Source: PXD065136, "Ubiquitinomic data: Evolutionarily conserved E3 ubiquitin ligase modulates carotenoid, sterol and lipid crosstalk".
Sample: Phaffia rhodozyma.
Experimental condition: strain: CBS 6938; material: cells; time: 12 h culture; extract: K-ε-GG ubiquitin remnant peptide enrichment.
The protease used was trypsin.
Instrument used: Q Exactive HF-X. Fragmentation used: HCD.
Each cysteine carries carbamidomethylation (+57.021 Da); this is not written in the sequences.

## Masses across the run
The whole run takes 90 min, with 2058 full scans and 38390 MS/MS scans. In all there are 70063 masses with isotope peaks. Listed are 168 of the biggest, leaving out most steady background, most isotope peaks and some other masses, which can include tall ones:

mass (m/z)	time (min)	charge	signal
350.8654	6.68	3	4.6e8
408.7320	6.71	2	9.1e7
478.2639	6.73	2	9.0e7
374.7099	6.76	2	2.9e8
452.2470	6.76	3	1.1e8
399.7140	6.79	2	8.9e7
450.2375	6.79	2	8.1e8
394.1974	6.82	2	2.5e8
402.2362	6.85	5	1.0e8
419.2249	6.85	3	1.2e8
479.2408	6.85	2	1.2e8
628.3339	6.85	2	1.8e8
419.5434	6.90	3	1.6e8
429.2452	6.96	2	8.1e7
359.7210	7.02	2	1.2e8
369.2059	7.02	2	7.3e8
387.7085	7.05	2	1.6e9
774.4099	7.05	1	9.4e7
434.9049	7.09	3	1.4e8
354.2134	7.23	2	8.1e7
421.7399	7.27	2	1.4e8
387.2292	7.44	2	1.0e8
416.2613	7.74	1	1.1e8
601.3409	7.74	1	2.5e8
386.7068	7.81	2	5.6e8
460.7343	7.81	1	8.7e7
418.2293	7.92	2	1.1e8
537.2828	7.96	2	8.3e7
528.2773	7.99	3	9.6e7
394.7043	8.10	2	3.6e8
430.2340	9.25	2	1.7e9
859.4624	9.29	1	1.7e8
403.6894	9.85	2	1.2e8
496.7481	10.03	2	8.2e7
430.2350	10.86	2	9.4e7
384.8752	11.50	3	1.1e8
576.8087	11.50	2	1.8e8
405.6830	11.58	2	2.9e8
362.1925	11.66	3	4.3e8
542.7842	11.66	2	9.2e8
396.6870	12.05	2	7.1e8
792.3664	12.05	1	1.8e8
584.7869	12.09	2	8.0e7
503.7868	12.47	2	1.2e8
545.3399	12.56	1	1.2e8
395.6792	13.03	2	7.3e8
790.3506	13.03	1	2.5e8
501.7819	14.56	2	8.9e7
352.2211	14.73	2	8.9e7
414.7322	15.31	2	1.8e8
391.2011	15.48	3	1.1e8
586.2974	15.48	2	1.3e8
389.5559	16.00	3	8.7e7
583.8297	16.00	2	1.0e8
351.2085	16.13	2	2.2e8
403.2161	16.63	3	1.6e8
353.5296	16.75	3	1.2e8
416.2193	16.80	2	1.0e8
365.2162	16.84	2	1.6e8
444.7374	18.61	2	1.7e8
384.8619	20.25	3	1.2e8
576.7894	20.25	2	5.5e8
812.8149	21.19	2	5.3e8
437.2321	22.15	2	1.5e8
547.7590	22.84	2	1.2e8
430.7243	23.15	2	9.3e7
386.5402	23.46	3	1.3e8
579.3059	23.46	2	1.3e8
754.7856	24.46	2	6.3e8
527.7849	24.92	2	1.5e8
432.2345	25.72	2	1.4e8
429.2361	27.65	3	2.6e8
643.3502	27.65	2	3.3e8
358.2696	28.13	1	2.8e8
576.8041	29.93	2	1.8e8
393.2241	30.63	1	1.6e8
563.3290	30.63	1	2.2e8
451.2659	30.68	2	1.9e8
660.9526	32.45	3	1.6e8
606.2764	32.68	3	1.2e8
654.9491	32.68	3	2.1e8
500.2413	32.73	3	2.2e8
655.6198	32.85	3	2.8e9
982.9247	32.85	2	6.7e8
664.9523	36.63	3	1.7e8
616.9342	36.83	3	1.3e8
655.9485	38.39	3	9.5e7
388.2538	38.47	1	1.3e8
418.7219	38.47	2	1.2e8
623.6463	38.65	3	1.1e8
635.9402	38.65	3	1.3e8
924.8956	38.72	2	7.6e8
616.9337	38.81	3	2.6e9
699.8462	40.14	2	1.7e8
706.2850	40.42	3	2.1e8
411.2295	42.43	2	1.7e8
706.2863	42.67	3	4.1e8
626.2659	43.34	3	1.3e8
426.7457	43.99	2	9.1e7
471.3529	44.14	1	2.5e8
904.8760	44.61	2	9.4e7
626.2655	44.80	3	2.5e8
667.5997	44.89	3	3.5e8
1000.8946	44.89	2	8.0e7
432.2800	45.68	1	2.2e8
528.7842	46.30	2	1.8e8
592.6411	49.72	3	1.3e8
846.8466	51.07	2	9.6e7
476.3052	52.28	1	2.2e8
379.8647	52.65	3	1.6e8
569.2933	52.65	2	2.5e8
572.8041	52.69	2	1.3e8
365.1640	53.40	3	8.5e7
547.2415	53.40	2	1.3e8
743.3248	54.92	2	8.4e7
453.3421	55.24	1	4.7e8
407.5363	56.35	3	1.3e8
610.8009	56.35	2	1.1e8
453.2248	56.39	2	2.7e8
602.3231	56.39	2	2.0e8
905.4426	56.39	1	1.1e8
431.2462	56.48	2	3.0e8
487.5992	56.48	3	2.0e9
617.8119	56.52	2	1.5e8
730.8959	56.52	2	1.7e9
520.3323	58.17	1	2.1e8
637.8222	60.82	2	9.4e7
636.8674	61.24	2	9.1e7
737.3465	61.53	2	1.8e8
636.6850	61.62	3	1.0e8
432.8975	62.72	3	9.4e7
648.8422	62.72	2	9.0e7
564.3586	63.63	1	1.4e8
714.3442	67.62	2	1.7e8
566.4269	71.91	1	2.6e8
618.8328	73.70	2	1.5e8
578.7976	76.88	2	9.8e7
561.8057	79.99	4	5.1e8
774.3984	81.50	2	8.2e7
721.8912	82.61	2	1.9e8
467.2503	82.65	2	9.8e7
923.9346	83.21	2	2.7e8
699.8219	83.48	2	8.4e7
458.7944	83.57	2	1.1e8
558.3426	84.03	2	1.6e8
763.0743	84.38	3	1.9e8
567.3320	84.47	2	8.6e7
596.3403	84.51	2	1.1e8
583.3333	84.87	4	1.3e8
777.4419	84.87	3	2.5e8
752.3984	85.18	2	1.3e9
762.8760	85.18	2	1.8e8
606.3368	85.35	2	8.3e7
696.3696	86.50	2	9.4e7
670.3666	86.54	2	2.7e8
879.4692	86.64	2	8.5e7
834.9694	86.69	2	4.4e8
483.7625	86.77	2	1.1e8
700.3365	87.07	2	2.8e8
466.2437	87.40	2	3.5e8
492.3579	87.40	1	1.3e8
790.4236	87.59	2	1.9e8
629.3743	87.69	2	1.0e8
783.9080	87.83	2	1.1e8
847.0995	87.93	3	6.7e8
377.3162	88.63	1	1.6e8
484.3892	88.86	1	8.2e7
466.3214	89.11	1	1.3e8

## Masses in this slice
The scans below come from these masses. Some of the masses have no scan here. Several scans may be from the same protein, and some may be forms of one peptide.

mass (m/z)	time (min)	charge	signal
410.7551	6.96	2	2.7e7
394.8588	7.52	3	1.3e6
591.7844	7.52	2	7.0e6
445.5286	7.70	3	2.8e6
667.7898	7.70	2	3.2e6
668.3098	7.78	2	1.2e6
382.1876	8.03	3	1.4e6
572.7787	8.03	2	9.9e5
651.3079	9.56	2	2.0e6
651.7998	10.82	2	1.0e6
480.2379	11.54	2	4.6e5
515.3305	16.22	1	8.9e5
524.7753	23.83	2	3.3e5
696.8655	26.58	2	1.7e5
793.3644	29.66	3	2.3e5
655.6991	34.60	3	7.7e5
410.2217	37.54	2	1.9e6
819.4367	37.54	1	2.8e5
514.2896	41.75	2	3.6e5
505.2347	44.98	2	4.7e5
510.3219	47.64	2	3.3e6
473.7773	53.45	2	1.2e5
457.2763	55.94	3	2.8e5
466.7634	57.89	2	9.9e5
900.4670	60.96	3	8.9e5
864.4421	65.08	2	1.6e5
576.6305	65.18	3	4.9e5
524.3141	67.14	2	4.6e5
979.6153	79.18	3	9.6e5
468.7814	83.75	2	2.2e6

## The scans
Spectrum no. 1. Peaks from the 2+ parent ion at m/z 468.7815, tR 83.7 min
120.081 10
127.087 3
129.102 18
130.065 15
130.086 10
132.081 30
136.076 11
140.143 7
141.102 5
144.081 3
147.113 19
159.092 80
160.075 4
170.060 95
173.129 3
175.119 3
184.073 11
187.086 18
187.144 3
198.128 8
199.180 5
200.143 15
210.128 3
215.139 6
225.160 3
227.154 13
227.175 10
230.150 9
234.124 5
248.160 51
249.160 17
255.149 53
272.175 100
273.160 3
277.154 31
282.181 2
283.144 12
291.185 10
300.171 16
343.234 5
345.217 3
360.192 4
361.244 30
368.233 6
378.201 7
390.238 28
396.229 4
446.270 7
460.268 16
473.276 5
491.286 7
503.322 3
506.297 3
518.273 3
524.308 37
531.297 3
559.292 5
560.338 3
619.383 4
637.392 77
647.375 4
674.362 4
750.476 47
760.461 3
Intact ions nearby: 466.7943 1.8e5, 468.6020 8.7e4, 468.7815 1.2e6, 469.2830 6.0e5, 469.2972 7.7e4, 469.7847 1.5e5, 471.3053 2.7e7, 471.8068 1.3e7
Top hit: WIIYLTK (prob. 99%)
Source protein: Zinc-binding oxidoreductase (A0A0F7STQ5, Phaffia rhodozyma)
Fragment matches: {"y(1)-H2O": 129.102, "y(1)-NH3": 130.086, "imm. Y": 136.076, "y(1)": 147.113, "imm. W": 159.092, "internal-LT-CO": 187.144, "internal-II-CO": 199.180, "internal-LT": 215.139, "internal-II": 227.175, "y(2)-H2O": 230.150, "y(2)": 248.160, "internal-IY-CO": 249.160, "a(2)": 272.175, "internal-IY": 277.154, "b(2)": 300.171, "y(3)-H2O": 343.234, "internal-YLT-H2O": 360.192, "y(3)": 361.244, "internal-YLT": 378.201, "internal-IIY": 390.238, "parent-NH3++": 460.268, "internal-IYLT": 491.286, "internal-IIYL": 503.322, "y(4)-H2O": 506.297, "y(4)": 524.308, "y(5)-H2O": 619.383, "y(5)": 637.392, "y(6)": 750.476}

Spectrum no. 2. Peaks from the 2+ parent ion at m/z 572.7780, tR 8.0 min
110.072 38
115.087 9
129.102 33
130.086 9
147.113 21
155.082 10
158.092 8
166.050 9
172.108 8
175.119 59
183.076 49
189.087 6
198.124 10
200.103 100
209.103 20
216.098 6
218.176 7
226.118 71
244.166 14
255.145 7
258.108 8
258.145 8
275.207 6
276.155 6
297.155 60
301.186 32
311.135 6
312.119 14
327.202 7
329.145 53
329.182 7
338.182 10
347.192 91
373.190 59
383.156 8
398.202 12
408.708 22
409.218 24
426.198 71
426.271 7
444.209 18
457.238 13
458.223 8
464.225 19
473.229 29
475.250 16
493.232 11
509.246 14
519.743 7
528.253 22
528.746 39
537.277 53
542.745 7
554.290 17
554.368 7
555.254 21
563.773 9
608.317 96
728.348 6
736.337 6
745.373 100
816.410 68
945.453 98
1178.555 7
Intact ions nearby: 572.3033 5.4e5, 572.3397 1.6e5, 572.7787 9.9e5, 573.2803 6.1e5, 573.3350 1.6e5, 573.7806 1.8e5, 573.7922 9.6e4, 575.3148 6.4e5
Top hit: AQEAHAQAYR (prob. 99%)
Source protein: Na /dicarboxylate, Na /tricarboxylate and phosphate transporters (A0A0F7SPD6, Phaffia rhodozyma)
Fragment matches: {"imm. H": 110.072, "y(1)-NH3": 158.092, "a(2)": 172.108, "y(1)": 175.119, "b(2)-NH3": 183.076, "b(2)": 200.103, "internal-AH": 209.103, "internal-QE": 258.108, "b(3)-H2O": 311.135, "b(3)-NH3": 312.119, "b(3)": 329.145, "y(2)": 338.182, "y(6)++": 373.190, "b(4)-NH3": 383.156, "y(7)++": 408.708, "y(3)": 409.218, "y(8)-H2O++": 464.225, "y(8)++": 473.229, "y(9)-H2O++": 528.253, "y(9)-NH3++": 528.746, "y(4)": 537.277, "parent-H2O++": 563.773, "y(5)": 608.317, "y(6)-NH3": 728.348, "b(7)": 736.337, "y(6)": 745.373, "y(7)": 816.410, "y(8)": 945.453}

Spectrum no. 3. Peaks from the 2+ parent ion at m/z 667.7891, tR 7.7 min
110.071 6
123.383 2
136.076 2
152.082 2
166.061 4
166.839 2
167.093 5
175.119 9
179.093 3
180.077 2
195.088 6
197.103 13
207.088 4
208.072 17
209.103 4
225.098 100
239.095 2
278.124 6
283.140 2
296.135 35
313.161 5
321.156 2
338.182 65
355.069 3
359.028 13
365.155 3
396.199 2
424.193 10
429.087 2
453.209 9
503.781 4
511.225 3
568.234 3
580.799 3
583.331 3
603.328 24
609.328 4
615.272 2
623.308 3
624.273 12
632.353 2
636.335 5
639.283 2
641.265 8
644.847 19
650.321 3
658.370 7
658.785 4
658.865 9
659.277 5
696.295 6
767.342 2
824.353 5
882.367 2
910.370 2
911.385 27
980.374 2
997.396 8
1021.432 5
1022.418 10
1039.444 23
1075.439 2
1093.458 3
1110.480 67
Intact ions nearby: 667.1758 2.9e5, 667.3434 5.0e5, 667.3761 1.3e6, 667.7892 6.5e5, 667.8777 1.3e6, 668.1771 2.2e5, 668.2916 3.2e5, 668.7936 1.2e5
Top hit: SHAQSQQDDYR (prob. 99%)
Source protein: Na /dicarboxylate, Na /tricarboxylate and phosphate transporters (A0A0F7SPD6, Phaffia rhodozyma)
Fragment matches: {"imm. H": 110.071, "imm. Y": 136.076, "y(1)": 175.119, "a(2)": 197.103, "b(2)-H2O": 207.088, "internal-HA": 209.103, "b(2)": 225.098, "b(3)-H2O": 278.124, "b(3)": 296.135, "y(2)-NH3": 321.156, "y(2)": 338.182, "a(4)": 396.199, "b(4)": 424.193, "y(3)": 453.209, "b(5)": 511.225, "y(4)": 568.234, "y(10)-H2O++": 615.272, "y(10)++": 624.273, "b(6)": 639.283, "parent-H2O++": 658.785, "parent-NH3++": 659.277, "y(5)": 696.295, "b(7)": 767.342, "y(6)": 824.353, "b(8)": 882.367, "y(7)": 911.385, "b(9)-NH3": 980.374, "b(9)": 997.396, "y(8)-H2O": 1021.432, "y(8)-NH3": 1022.418, "y(8)": 1039.444, "y(9)-NH3": 1093.458, "y(9)": 1110.480}

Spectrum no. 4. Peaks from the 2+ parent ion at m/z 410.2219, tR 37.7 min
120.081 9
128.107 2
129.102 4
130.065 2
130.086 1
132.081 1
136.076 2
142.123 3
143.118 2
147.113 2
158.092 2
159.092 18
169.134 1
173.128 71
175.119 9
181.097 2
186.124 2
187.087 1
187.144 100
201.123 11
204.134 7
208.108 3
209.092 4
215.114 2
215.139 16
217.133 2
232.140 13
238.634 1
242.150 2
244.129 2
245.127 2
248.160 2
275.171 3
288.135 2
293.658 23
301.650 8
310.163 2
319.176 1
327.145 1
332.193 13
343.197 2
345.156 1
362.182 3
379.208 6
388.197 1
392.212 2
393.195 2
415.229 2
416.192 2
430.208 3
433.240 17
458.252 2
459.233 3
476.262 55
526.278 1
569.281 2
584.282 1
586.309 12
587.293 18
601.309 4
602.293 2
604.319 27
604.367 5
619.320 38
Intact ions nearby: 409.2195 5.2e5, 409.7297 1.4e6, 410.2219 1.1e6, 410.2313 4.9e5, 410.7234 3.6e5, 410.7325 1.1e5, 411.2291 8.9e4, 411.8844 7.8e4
Top hit: SLWTGAGK (prob. 99%)
Source protein: SNARE protein TLG1/Syntaxin 6 (A0A0F7SXU4, Phaffia rhodozyma)
Fragment matches: {"y(1)-H2O": 129.102, "y(1)-NH3": 130.086, "y(1)": 147.113, "imm. W": 159.092, "a(2)": 173.128, "y(2)-H2O": 186.124, "b(2)": 201.123, "y(2)": 204.134, "y(3)": 275.171, "y(6)-NH3++": 301.650, "y(6)++": 310.163, "internal-WTG-H2O": 327.145, "y(4)": 332.193, "internal-WTG": 345.156, "y(5)-H2O": 415.229, "internal-WTGA": 416.192, "y(5)": 433.240, "y(6)-H2O": 601.309, "y(6)-NH3": 602.293, "y(6)": 619.320}

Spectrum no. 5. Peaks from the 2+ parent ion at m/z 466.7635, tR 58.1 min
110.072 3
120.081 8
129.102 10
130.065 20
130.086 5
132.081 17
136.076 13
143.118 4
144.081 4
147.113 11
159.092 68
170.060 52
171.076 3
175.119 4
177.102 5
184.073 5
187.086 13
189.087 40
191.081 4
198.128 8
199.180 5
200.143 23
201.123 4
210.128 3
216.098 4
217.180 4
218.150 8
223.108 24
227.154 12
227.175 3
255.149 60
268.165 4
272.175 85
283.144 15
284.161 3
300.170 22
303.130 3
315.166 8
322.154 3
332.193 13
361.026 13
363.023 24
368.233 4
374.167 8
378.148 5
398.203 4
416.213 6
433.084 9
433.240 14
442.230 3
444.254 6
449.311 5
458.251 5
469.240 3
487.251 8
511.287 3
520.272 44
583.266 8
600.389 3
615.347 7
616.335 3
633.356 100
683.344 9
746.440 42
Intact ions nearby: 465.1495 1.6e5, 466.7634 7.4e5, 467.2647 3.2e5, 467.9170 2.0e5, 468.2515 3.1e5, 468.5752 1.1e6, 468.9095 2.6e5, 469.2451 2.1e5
Top hit: WLLSTNAK (prob. 99%)
Source protein: Cytochrome c oxidase subunit 1 (COX1, A0A0C4MWL3, Phaffia rhodozyma)
Fragment matches: {"y(1)-H2O": 129.102, "y(1)-NH3": 130.086, "y(1)": 147.113, "imm. W": 159.092, "internal-ST-H2O": 171.076, "internal-ST": 189.087, "internal-LL-CO": 199.180, "y(2)-NH3": 201.123, "internal-TN": 216.098, "y(2)": 218.150, "internal-LL": 227.175, "a(2)": 272.175, "b(2)": 300.170, "internal-STN": 303.130, "y(3)-NH3": 315.166, "y(3)": 332.193, "internal-STNA": 374.167, "y(4)-NH3": 416.213, "y(4)": 433.240, "parent-NH3++": 458.251, "y(5)": 520.272, "y(6)-H2O": 615.347, "y(6)-NH3": 616.335, "y(6)": 633.356, "y(7)": 746.440}

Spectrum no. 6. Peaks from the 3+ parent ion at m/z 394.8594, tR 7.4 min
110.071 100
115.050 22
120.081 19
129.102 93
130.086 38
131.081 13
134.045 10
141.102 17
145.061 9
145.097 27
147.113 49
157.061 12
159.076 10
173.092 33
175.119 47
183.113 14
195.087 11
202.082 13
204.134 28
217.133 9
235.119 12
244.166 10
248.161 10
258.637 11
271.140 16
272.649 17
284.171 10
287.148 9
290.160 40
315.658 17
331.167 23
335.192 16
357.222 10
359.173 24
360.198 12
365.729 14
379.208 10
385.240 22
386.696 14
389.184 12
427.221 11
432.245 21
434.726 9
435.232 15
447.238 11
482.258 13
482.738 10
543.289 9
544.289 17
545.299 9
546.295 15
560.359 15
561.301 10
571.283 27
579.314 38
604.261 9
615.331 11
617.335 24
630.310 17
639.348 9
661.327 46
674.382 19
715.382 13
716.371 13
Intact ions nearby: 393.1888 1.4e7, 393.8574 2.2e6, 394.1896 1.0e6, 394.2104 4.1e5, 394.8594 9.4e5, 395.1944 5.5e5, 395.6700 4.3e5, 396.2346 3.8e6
Top hit: SNQHHPFSTK (prob. 99%)
Source protein: Uncharacterized protein (A0A0F7SMY6, Phaffia rhodozyma)
Fragment matches: {"imm. H": 110.071, "imm. F": 120.081, "y(1)-H2O": 129.102, "y(1)-NH3": 130.086, "y(1)": 147.113, "b(2)": 202.082, "y(2)": 248.161, "y(5)++": 290.160, "y(3)": 335.192, "parent-NH3+++": 389.184, "y(7)++": 427.221, "y(4)": 482.258, "y(8)-NH3++": 482.738, "y(5)-H2O": 561.301, "y(5)": 579.314, "b(5)": 604.261, "y(6)": 716.371}

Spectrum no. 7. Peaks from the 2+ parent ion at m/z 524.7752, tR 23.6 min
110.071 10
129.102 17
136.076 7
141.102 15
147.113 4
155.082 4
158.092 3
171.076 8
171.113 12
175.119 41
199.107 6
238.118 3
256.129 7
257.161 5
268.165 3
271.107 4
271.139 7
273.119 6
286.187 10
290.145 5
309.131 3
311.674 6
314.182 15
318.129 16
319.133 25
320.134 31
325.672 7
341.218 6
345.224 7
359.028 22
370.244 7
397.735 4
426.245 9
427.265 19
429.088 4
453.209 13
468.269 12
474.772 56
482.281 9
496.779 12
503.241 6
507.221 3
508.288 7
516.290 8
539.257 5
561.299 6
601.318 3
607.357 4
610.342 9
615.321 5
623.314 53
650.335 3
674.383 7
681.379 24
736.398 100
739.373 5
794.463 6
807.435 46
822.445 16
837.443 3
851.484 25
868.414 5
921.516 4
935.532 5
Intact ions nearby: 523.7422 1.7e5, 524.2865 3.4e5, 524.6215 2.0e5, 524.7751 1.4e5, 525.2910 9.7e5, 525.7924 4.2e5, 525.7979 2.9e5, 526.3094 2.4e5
Top hit: NPYLTNAQK (prob. 75%)
Source protein: SNARE protein TLG1/Syntaxin 6 (A0A0F7SXU4, Phaffia rhodozyma), if the peptide is right
Fragment matches: {"y(1)-H2O": 129.102, "imm. Y": 136.076, "y(1)": 147.113, "y(2)-H2O": 257.161, "y(5)": 561.299, "y(6)": 674.383, "y(7)": 837.443}

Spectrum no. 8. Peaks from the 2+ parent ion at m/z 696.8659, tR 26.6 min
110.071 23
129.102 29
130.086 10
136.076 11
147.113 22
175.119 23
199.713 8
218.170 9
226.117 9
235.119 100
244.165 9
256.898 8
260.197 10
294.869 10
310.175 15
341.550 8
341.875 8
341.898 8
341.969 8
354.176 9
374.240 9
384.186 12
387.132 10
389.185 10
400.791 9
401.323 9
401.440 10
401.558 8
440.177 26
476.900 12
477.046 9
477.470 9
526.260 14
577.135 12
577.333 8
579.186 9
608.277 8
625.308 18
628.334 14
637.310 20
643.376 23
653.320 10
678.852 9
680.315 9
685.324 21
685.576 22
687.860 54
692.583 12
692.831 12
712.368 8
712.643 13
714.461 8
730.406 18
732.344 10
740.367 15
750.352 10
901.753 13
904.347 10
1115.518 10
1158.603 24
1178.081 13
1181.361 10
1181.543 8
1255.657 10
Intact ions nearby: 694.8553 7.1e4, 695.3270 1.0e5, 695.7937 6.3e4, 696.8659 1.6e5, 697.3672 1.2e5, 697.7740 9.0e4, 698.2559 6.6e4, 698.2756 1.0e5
Top hit: HPSNNLSPTANIK (prob. 99%)
Source protein: Na /dicarboxylate, Na /tricarboxylate and phosphate transporters (A0A0F7SPD6, Phaffia rhodozyma)
Fragment matches: {"imm. H": 110.071, "y(1)-H2O": 129.102, "y(1)-NH3": 130.086, "y(1)": 147.113, "b(2)": 235.119, "y(2)": 260.197, "y(3)": 374.240, "internal-PTAN": 384.186, "internal-PSNNL": 526.260, "y(12)++": 628.334, "y(6)": 643.376, "parent-H2O++": 687.860, "y(7)": 730.406, "b(7)-H2O": 732.344, "b(7)": 750.352, "b(11)-H2O": 1115.518, "y(11)": 1158.603, "y(12)": 1255.657}

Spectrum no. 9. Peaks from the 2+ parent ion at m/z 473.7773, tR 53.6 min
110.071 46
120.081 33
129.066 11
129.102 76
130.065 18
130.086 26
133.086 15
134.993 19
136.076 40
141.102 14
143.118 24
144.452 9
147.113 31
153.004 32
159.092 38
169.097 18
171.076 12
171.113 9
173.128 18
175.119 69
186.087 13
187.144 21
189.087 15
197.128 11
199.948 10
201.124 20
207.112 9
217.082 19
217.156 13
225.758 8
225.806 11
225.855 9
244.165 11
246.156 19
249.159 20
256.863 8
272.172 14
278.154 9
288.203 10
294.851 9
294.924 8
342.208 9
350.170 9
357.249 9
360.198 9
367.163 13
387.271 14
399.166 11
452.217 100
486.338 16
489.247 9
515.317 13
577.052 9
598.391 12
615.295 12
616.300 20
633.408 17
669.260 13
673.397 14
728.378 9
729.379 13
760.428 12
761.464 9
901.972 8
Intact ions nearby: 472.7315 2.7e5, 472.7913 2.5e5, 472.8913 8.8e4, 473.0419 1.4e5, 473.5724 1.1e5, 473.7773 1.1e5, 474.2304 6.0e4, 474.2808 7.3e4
Top hit: ANQFVVIR (prob. 99%)
Source protein: Uncharacterized conserved protein (A0A0F7SMJ4, Phaffia rhodozyma)
Fragment matches: {"imm. F": 120.081, "y(1)": 175.119, "b(2)": 186.087, "y(2)": 288.203, "y(3)": 387.271, "y(4)": 486.338, "y(5)": 633.408, "y(6)": 761.464}

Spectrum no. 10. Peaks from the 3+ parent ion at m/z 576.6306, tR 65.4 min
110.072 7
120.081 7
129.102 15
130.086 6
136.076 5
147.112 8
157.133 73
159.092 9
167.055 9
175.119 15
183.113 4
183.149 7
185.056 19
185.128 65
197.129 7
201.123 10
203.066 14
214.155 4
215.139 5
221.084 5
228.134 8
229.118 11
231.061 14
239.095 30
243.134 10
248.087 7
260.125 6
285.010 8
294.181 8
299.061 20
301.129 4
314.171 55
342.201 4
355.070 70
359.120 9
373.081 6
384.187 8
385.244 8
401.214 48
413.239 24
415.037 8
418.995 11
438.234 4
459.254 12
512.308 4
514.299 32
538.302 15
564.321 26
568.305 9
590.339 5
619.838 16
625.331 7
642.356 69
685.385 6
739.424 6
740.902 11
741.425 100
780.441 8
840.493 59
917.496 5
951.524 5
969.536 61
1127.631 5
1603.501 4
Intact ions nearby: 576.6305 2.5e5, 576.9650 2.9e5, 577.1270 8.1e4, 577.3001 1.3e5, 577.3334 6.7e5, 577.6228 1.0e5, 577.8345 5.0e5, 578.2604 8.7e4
Top hit: DDQIEPLHK(+114.04)PFFK (prob. 99%)
Source protein: Na /dicarboxylate, Na /tricarboxylate and phosphate transporters (A0A0F7SPD6, Phaffia rhodozyma)
Fragment matches: {"imm. H": 110.072, "imm. F": 120.081, "y(1)-H2O": 129.102, "y(1)-NH3": 130.086, "y(1)": 147.112, "a(2)": 203.066, "b(2)": 231.061, "y(2)": 294.181, "b(3)": 359.120, "y(6)++": 459.254, "y(4)": 538.302, "y(8)++": 564.321, "y(9)-H2O++": 619.838, "y(10)++": 685.385, "y(11)-NH3++": 740.902, "y(5)": 780.441, "y(6)": 917.496, "y(8)": 1127.631}
Probable co-eluting peptide: ALEVVQIPER, 2+, precursor 577.33. Ions: y(1) 175.119, b(2) 185.128, b(3) 314.171, y(3) 401.214, b(4) 413.239, b(5) 512.308, y(4) 514.299, y(5) 642.356, y(6) 741.425, y(7) 840.493, y(8) 969.536

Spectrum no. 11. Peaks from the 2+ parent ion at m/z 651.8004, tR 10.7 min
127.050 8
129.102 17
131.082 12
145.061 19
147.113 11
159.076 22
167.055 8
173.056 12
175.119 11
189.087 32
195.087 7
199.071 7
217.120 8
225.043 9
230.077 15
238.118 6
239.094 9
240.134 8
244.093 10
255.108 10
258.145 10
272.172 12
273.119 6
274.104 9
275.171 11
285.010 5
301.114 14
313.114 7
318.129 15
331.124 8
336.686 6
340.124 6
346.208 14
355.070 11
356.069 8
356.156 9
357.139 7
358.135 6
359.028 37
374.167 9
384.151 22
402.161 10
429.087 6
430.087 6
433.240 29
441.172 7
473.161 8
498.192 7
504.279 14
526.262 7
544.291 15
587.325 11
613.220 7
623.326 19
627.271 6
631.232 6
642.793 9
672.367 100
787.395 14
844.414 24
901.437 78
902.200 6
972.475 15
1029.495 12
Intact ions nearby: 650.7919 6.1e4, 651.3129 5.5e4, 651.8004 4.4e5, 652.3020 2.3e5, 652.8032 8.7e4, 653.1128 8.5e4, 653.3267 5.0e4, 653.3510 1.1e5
Top hit: TGN(+0.98)GAGGDPAASAQK (prob. 98%)
Source protein: SNARE protein TLG1/Syntaxin 6 (A0A0F7SXU4, Phaffia rhodozyma)
Fragment matches: {"y(1)-H2O": 129.102, "a(2)": 131.082, "internal-GN(+0.98)-CO": 145.061, "y(1)": 147.113, "b(2)": 159.076, "internal-GN(+0.98)": 173.056, "internal-GN(+0.98)G": 230.077, "internal-PAA": 240.134, "internal-N(+0.98)GA": 244.093, "y(2)-NH3": 258.145, "b(3)": 274.104, "y(2)": 275.171, "internal-GN(+0.98)GA": 301.114, "b(4)-H2O": 313.114, "b(4)": 331.124, "y(7)++": 336.686, "y(3)": 346.208, "a(5)": 374.167, "b(5)-H2O": 384.151, "b(5)": 402.161, "y(4)": 433.240, "b(6)-H2O": 441.172, "b(7)-H2O": 498.192, "y(5)": 504.279, "internal-PAASAQ": 526.262, "b(8)-H2O": 613.220, "b(8)": 631.232, "parent-H2O++": 642.793, "y(7)": 672.367, "y(8)": 787.395, "y(9)": 844.414, "y(10)": 901.437, "y(11)": 972.475, "y(12)": 1029.495}

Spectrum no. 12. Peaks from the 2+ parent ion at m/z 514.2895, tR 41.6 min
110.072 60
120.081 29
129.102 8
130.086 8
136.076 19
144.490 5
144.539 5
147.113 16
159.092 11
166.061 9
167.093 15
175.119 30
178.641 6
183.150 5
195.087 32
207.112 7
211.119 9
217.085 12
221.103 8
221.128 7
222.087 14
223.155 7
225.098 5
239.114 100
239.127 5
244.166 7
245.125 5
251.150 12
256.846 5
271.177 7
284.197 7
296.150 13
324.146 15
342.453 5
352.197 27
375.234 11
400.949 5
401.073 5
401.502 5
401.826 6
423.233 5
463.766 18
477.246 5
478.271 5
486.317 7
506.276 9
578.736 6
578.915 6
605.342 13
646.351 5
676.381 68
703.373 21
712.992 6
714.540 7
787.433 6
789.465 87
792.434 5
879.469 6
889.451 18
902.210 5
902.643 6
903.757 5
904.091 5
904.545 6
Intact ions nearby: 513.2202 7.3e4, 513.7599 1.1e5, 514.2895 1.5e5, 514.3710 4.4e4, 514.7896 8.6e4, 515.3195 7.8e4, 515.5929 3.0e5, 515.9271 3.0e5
Top hit: THLAVLMSR (prob. 99%)
Source protein: Uncharacterized protein (A0A0F7SMY6, Phaffia rhodozyma)
Fragment matches: {"imm. H": 110.072, "y(1)": 175.119, "a(2)": 211.119, "b(2)-H2O": 221.103, "internal-HL-CO": 223.155, "b(2)": 239.114, "y(2)-NH3": 245.125, "internal-HL": 251.150, "internal-LAV": 284.197, "b(3)": 352.197, "b(4)": 423.233, "y(8)++": 463.766, "y(4)": 506.276, "y(5)": 605.342, "y(6)": 676.381, "y(7)": 789.465}
Probable co-eluting peptide: HWGVGDSLR, 2+, precursor 513.76. Ions: b(2) 324.146, y(3) 375.234, y(6) 646.351, y(7) 703.373, y(8) 889.451

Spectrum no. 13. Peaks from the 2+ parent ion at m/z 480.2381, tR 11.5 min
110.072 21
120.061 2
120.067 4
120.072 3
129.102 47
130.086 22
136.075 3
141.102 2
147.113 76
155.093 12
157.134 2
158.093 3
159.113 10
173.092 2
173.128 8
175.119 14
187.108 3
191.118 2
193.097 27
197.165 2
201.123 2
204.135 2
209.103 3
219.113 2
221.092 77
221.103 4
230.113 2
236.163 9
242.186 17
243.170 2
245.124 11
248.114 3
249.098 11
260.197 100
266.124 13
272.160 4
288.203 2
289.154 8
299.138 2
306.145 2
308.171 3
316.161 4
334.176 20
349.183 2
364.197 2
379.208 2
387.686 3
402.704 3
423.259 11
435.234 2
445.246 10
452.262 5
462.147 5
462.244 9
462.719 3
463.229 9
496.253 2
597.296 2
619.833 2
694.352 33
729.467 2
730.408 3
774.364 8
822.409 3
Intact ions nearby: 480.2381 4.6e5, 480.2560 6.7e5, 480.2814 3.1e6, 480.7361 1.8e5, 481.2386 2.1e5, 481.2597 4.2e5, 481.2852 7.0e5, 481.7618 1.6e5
Top hit: HQPTFSSR (prob. 99%)
Source protein: Adaptor protein Enigma and related PDZ-LIM proteins (A0A0F7SVD6, Phaffia rhodozyma)
Fragment matches: {"imm. H": 110.072, "y(1)-NH3": 158.093, "y(1)": 175.119, "y(2)-NH3": 245.124, "b(2)-H2O": 248.114, "b(2)-NH3": 249.098, "b(2)": 266.124, "y(3)": 349.183, "y(7)-H2O++": 402.704, "y(4)": 496.253, "y(5)": 597.296, "y(6)": 694.352, "y(7)": 822.409}

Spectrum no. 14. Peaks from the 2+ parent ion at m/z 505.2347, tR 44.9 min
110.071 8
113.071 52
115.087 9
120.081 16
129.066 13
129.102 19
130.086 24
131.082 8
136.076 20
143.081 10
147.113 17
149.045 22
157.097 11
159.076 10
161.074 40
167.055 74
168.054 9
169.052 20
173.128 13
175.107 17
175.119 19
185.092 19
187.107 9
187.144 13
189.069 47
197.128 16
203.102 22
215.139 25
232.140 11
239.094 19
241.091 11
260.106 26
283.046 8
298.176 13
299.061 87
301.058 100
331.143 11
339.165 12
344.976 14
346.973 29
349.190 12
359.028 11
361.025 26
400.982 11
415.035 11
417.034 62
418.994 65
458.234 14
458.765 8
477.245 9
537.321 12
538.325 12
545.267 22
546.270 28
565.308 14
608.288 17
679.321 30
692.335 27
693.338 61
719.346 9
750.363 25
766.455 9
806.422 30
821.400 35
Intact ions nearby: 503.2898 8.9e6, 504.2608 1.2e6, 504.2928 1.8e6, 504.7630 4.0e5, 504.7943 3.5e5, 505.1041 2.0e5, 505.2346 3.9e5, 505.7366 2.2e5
Top hit: GMAAAMQAMK (prob. 99%)
Source protein: Na /dicarboxylate, Na /tricarboxylate and phosphate transporters (A0A0F7SPD6, Phaffia rhodozyma)
Fragment matches: {"y(1)-H2O": 129.102, "y(1)-NH3": 130.086, "y(1)": 147.113, "a(2)": 161.074, "b(2)": 189.069, "b(3)": 260.106, "b(4)": 331.143, "y(3)": 349.190, "y(4)": 477.245, "y(5)": 608.288, "y(6)": 679.321, "y(7)": 750.363, "y(8)": 821.400}

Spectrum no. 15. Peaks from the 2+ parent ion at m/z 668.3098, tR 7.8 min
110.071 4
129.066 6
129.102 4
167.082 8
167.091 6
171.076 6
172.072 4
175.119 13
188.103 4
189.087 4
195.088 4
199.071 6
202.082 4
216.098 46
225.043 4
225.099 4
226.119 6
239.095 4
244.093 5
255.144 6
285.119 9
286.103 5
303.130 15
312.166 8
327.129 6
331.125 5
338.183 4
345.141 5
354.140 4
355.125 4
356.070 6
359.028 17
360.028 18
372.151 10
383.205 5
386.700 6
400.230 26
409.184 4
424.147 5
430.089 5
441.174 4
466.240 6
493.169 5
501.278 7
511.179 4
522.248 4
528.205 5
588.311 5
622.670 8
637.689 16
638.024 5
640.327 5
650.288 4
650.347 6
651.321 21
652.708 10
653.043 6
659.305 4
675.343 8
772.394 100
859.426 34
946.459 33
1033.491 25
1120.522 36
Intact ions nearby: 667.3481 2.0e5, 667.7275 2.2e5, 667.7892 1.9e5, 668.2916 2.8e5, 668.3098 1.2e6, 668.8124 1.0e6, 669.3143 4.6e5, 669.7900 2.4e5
Top hit: TNSSSSPSSTPQR (prob. 99%)
Source protein: non-specific serine/threonine protein kinase (A0A0F7SIY6, Phaffia rhodozyma)
Fragment matches: {"internal-ST-H2O": 171.076, "y(1)": 175.119, "a(2)": 188.103, "internal-ST": 189.087, "b(2)-NH3": 199.071, "internal-NS": 202.082, "b(2)": 216.098, "internal-PQ": 226.119, "b(3)-H2O": 285.119, "b(3)-NH3": 286.103, "b(3)": 303.130, "b(4)-H2O": 372.151, "y(3)-NH3": 383.205, "y(7)++": 386.700, "y(3)": 400.230, "y(4)": 501.278, "y(5)": 588.311, "parent-H2O++": 659.305, "y(6)": 675.343, "y(7)": 772.394, "y(8)": 859.426, "y(9)": 946.459, "y(10)": 1033.491, "y(11)": 1120.522}

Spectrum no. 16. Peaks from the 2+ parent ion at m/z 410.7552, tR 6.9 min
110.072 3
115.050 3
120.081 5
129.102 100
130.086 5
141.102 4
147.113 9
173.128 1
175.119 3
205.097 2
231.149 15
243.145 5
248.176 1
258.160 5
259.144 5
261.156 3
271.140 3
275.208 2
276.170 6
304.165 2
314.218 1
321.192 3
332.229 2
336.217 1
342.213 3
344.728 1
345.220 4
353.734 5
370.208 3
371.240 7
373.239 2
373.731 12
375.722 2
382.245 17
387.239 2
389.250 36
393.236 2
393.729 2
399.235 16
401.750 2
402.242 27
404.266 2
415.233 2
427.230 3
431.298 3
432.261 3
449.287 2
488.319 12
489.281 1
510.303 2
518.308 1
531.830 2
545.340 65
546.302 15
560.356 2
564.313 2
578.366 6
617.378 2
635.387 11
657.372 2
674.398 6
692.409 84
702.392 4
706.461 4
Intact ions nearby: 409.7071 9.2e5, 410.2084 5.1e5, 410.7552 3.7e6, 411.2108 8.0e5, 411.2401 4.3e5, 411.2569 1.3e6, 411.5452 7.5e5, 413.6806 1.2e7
Top hit: (+43.01)-LFKGGKK (prob. 90%)
Source protein: Adaptor protein Enigma and related PDZ-LIM proteins (A0A0F7SVD6, Phaffia rhodozyma)
Fragment matches: {"internal-GG": 115.050, "imm. F": 120.081, "a(1)": 129.102, "y(1)-NH3": 130.086, "y(1)": 147.113, "internal-KGG": 243.145, "y(2)": 275.208, "a(2)": 276.170, "b(2)": 304.165, "y(3)-H2O": 314.218, "y(3)": 332.229, "y(4)-H2O": 371.240, "y(4)": 389.250, "parent-H2O++": 401.750, "parent-NH3++": 402.242, "a(3)": 404.266, "b(3)-NH3": 415.233, "b(3)": 432.261, "b(4)": 489.281, "a(5)": 518.308, "b(5)": 546.302, "b(6)-NH3": 657.372, "b(6)": 674.398}

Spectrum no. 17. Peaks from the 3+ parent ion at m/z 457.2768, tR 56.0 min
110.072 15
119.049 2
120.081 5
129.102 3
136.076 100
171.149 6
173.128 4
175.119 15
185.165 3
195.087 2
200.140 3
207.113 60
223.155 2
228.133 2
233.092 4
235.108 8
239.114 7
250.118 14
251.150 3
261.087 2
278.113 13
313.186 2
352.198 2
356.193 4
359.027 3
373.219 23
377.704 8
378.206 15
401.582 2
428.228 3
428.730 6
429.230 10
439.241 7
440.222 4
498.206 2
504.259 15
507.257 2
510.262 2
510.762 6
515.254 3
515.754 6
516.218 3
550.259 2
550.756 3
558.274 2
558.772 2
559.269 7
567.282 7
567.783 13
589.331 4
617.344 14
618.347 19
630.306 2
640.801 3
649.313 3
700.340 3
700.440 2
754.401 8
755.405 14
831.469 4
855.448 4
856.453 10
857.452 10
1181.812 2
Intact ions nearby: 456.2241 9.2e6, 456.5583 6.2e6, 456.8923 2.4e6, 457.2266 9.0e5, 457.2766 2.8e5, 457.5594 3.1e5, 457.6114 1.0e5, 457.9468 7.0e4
Top hit: VVNLIK(+114.04)SEVVR (prob. 90%)
Source protein: Angio-associated migratory cell protein (Contains WD40 repeats) (A0A0F7SRJ0, Phaffia rhodozyma)
Fragment matches: {"a(2)": 171.149, "y(1)": 175.119, "b(3)": 313.186, "y(5)": 589.331, "y(6)": 831.469}
Probable co-eluting peptide: AYNYTHLMPTR, 3+, precursor 456.22. Ions: b(2) 235.108, y(3) 373.219, y(4) 504.259, y(5) 617.344, y(6) 754.401, y(7) 855.448

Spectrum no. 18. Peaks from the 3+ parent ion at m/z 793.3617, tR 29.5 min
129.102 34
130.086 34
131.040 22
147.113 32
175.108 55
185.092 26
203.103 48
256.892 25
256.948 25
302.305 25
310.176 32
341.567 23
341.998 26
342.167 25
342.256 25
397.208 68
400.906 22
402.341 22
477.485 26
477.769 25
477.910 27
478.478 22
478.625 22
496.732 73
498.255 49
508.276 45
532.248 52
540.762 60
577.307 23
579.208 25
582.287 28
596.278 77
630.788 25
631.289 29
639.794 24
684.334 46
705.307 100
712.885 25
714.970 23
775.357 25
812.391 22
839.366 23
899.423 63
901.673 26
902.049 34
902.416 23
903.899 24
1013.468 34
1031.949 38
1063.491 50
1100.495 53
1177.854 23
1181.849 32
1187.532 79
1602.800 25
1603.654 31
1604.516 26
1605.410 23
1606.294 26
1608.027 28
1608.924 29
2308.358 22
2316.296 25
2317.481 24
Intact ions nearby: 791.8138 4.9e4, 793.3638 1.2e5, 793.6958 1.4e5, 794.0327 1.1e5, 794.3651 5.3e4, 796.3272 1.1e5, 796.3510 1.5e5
Top hit: TTISHSHGGGGAQSSNSQWTSYK (prob. 99%)
Source protein: Adaptor protein Enigma and related PDZ-LIM proteins (A0A0F7SVD6, Phaffia rhodozyma)
Fragment matches: {"y(1)-H2O": 129.102, "y(1)-NH3": 130.086, "y(1)": 147.113, "a(2)": 175.108, "b(2)-H2O": 185.092, "b(2)": 203.103, "y(2)": 310.176, "y(3)": 397.208, "b(11)++": 496.732, "y(4)": 498.255, "b(12)++": 532.248, "b(13)++": 596.278, "b(14)-H2O++": 630.788, "b(14)-H2O++ iso1": 631.289, "b(14)++": 639.794, "y(5)": 684.334, "y(6)": 812.391, "b(18)-NH3++": 839.366, "y(7)": 899.423, "y(8)": 1013.468, "y(20)++": 1031.949, "b(12)": 1063.491, "y(9)": 1100.495, "y(10)": 1187.532}

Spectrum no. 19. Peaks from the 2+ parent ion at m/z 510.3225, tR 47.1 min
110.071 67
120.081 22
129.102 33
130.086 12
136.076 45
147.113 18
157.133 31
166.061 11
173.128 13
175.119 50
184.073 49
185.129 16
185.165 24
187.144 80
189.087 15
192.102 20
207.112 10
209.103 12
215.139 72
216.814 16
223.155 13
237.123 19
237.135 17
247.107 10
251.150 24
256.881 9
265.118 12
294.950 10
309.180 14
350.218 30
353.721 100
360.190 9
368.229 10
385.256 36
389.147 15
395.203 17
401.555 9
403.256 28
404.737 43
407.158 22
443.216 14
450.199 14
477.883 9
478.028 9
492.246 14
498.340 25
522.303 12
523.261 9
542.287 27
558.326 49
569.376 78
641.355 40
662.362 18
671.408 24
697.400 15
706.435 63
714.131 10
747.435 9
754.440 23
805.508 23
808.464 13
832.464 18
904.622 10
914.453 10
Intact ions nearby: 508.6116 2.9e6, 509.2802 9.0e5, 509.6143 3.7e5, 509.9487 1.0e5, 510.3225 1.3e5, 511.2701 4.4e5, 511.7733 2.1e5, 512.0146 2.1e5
Top hit: TLVHAIPIR (prob. 99%)
Source protein: DUF1772-domain-containing protein (A0A0F7SH87, Phaffia rhodozyma)
Fragment matches: {"imm. H": 110.071, "internal-AI-CO": 157.133, "y(1)": 175.119, "internal-AI": 185.129, "a(2)": 187.144, "internal-HA": 209.103, "b(2)": 215.139, "internal-VH": 237.135, "y(6)++": 353.721, "y(3)-NH3": 368.229, "y(3)": 385.256, "y(7)++": 403.256, "y(4)": 498.340, "b(5)": 522.303, "y(5)": 569.376, "y(6)": 706.435, "y(7)": 805.508}
Probable co-eluting peptide: VLHLPAVGSK, 2+, precursor 510.81. Ions: y(1) 147.113, b(3) 350.218, y(6) 558.326, y(7) 671.408, y(8) 808.464

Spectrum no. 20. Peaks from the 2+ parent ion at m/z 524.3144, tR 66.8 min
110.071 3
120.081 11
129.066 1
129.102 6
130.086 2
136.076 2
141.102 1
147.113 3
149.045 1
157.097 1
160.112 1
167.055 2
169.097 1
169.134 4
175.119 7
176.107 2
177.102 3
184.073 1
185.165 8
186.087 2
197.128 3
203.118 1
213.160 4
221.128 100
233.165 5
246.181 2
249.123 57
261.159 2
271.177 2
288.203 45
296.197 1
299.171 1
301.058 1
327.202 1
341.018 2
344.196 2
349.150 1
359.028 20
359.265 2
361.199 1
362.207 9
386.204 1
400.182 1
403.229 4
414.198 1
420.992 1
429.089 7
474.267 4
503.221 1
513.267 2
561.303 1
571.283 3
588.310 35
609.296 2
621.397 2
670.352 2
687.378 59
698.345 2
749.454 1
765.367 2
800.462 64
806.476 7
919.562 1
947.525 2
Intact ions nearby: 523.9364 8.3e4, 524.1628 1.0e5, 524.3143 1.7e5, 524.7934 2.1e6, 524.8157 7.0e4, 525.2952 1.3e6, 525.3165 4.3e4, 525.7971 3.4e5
Top hit: GALGQYVLVK (prob. 90%)
Source protein: Zinc-binding oxidoreductase (A0A0F7STQ5, Phaffia rhodozyma)
Fragment matches: {"b(2)": 129.066, "y(1)-H2O": 129.102, "y(1)-NH3": 130.086, "imm. Y": 136.076, "y(1)": 147.113, "y(2)": 246.181, "a(4)": 271.177, "b(4)": 299.171, "y(3)": 359.265, "y(5)": 621.397, "y(6)": 749.454, "y(7)": 806.476, "y(8)": 919.562}
Probable co-eluting peptide: TFIVNADLR, 2+, precursor 524.79. Ions: y(1) 175.119, b(2) 249.123, y(2) 288.203, b(3) 362.207, y(3) 403.229, y(4) 474.267, y(5) 588.310, y(6) 687.378, y(7) 800.462, y(8) 947.525

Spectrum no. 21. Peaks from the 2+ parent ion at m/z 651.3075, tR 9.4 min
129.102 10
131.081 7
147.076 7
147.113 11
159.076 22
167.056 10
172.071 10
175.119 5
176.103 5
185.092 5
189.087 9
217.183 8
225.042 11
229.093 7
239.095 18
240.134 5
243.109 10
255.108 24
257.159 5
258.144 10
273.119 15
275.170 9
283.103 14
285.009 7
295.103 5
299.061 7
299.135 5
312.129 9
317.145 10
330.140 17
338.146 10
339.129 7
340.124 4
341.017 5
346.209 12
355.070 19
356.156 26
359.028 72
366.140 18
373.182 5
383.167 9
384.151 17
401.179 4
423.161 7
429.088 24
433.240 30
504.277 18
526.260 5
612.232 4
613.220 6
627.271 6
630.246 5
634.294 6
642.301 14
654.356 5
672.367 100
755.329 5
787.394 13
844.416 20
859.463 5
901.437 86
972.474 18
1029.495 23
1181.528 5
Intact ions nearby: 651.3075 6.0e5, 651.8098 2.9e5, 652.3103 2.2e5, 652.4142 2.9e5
Relative to scan 11, this peptide measures about 0.99 Da lighter. Recurring here: that scan's y(4), y(5), y(7), y(8), y(9), y(10), y(11) and y(12). Shifted by that mass: that scan's b(3) to 273.119, b(4) to 330.140, b(5) to 401.179, b(8) to 630.246.
Top hit: TGNGAGGDPAASAQK (prob. 99%)
Source protein: SNARE protein TLG1/Syntaxin 6 (A0A0F7SXU4, Phaffia rhodozyma)
Fragment matches: {"y(1)-H2O": 129.102, "a(2)": 131.081, "y(1)": 147.113, "b(2)": 159.076, "internal-GN": 172.071, "internal-GNG": 229.093, "internal-PAA": 240.134, "internal-NGA": 243.109, "b(3)-H2O": 255.108, "y(2)-H2O": 257.159, "y(2)-NH3": 258.144, "b(3)": 273.119, "y(2)": 275.170, "b(4)-H2O": 312.129, "b(4)": 330.140, "y(3)": 346.209, "a(5)": 373.182, "b(5)-H2O": 383.167, "b(5)-NH3": 384.151, "b(5)": 401.179, "y(4)": 433.240, "y(5)": 504.277, "internal-PAASAQ": 526.260, "b(8)-H2O": 612.232, "b(8)-NH3": 613.220, "b(8)": 630.246, "parent-H2O++": 642.301, "y(7)-H2O": 654.356, "y(7)": 672.367, "y(8)": 787.394, "y(9)": 844.416, "y(10)": 901.437, "y(11)": 972.474, "y(12)": 1029.495}

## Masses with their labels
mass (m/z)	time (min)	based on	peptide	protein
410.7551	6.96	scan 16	(+43.01)-LFKGGKK	Adaptor protein Enigma and related PDZ-LIM proteins (A0A0F7SVD6)
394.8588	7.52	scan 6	SNQHHPFSTK	Uncharacterized protein (A0A0F7SMY6)
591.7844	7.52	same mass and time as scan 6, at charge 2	SNQHHPFSTK	Uncharacterized protein (A0A0F7SMY6)
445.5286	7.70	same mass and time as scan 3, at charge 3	SHAQSQQDDYR	Na /dicarboxylate, Na /tricarboxylate and phosphate transporters (A0A0F7SPD6)
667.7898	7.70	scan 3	SHAQSQQDDYR	Na /dicarboxylate, Na /tricarboxylate and phosphate transporters (A0A0F7SPD6)
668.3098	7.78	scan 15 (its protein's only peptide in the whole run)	TNSSSSPSSTPQR	non-specific serine/threonine protein kinase (A0A0F7SIY6) (rests on one peptide)
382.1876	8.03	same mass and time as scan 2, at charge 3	AQEAHAQAYR	Na /dicarboxylate, Na /tricarboxylate and phosphate transporters (A0A0F7SPD6)
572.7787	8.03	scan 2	AQEAHAQAYR	Na /dicarboxylate, Na /tricarboxylate and phosphate transporters (A0A0F7SPD6)
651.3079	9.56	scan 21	TGNGAGGDPAASAQK	SNARE protein TLG1/Syntaxin 6 (A0A0F7SXU4)
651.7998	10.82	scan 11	TGN(+0.98)GAGGDPAASAQK	SNARE protein TLG1/Syntaxin 6 (A0A0F7SXU4)
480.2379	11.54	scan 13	HQPTFSSR	Adaptor protein Enigma and related PDZ-LIM proteins (A0A0F7SVD6)
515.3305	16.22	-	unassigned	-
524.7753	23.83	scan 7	NPYLTNAQK (uncertain)	SNARE protein TLG1/Syntaxin 6 (A0A0F7SXU4), if the peptide is right
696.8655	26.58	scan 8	HPSNNLSPTANIK	Na /dicarboxylate, Na /tricarboxylate and phosphate transporters (A0A0F7SPD6)
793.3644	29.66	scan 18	TTISHSHGGGGAQSSNSQWTSYK	Adaptor protein Enigma and related PDZ-LIM proteins (A0A0F7SVD6)
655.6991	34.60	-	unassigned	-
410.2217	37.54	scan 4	SLWTGAGK	SNARE protein TLG1/Syntaxin 6 (A0A0F7SXU4)
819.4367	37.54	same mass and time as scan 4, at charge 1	SLWTGAGK	SNARE protein TLG1/Syntaxin 6 (A0A0F7SXU4)
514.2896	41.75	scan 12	THLAVLMSR	Uncharacterized protein (A0A0F7SMY6)
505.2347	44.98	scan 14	GMAAAMQAMK	Na /dicarboxylate, Na /tricarboxylate and phosphate transporters (A0A0F7SPD6)
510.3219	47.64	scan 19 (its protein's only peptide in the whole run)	TLVHAIPIR	DUF1772-domain-containing protein (A0A0F7SH87) (rests on one peptide)
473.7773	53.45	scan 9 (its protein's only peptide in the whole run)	ANQFVVIR	Uncharacterized conserved protein (A0A0F7SMJ4) (rests on one peptide)
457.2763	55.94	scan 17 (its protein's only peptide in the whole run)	VVNLIK(+114.04)SEVVR	Angio-associated migratory cell protein (Contains WD40 repeats) (A0A0F7SRJ0) (rests on one peptide)
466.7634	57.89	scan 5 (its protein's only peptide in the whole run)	WLLSTNAK	COX1 (rests on one peptide)
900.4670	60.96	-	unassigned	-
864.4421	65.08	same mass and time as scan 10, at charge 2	DDQIEPLHK(+114.04)PFFK	Na /dicarboxylate, Na /tricarboxylate and phosphate transporters (A0A0F7SPD6)
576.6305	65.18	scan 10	DDQIEPLHK(+114.04)PFFK	Na /dicarboxylate, Na /tricarboxylate and phosphate transporters (A0A0F7SPD6)
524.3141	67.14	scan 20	GALGQYVLVK	Zinc-binding oxidoreductase (A0A0F7STQ5)
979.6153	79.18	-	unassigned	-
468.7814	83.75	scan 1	WIIYLTK	Zinc-binding oxidoreductase (A0A0F7STQ5)

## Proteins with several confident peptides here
- Scans 1 and 20: 2 peptides of Zinc-binding oxidoreductase (A0A0F7STQ5, Phaffia rhodozyma). These scans cover residues 107-116 and 288-294 of its 349 residues.
- Scans 2, 3, 8, 10 and 14: 5 peptides of Na /dicarboxylate, Na /tricarboxylate and phosphate transporters (A0A0F7SPD6, Phaffia rhodozyma). These scans cover residues 38-48, 124-133, 146-155, 353-365 and 522-534 of its 1214 residues.
- Scans 4, 11 and 21: 2 peptides of SNARE protein TLG1/Syntaxin 6 (A0A0F7SXU4, Phaffia rhodozyma). These scans cover residues 305-312 and 468-482 of its 487 residues. Scan 7 may belong here too.
- Scans 6 and 12: 2 peptides of Uncharacterized protein (A0A0F7SMY6, Phaffia rhodozyma). These scans cover residues 178-186 and 853-862 of its 933 residues.
- Scans 13, 16 and 18: 3 peptides of Adaptor protein Enigma and related PDZ-LIM proteins (A0A0F7SVD6, Phaffia rhodozyma). These scans cover residues 297-304, 503-525 and 1411-1417 of its 1825 residues.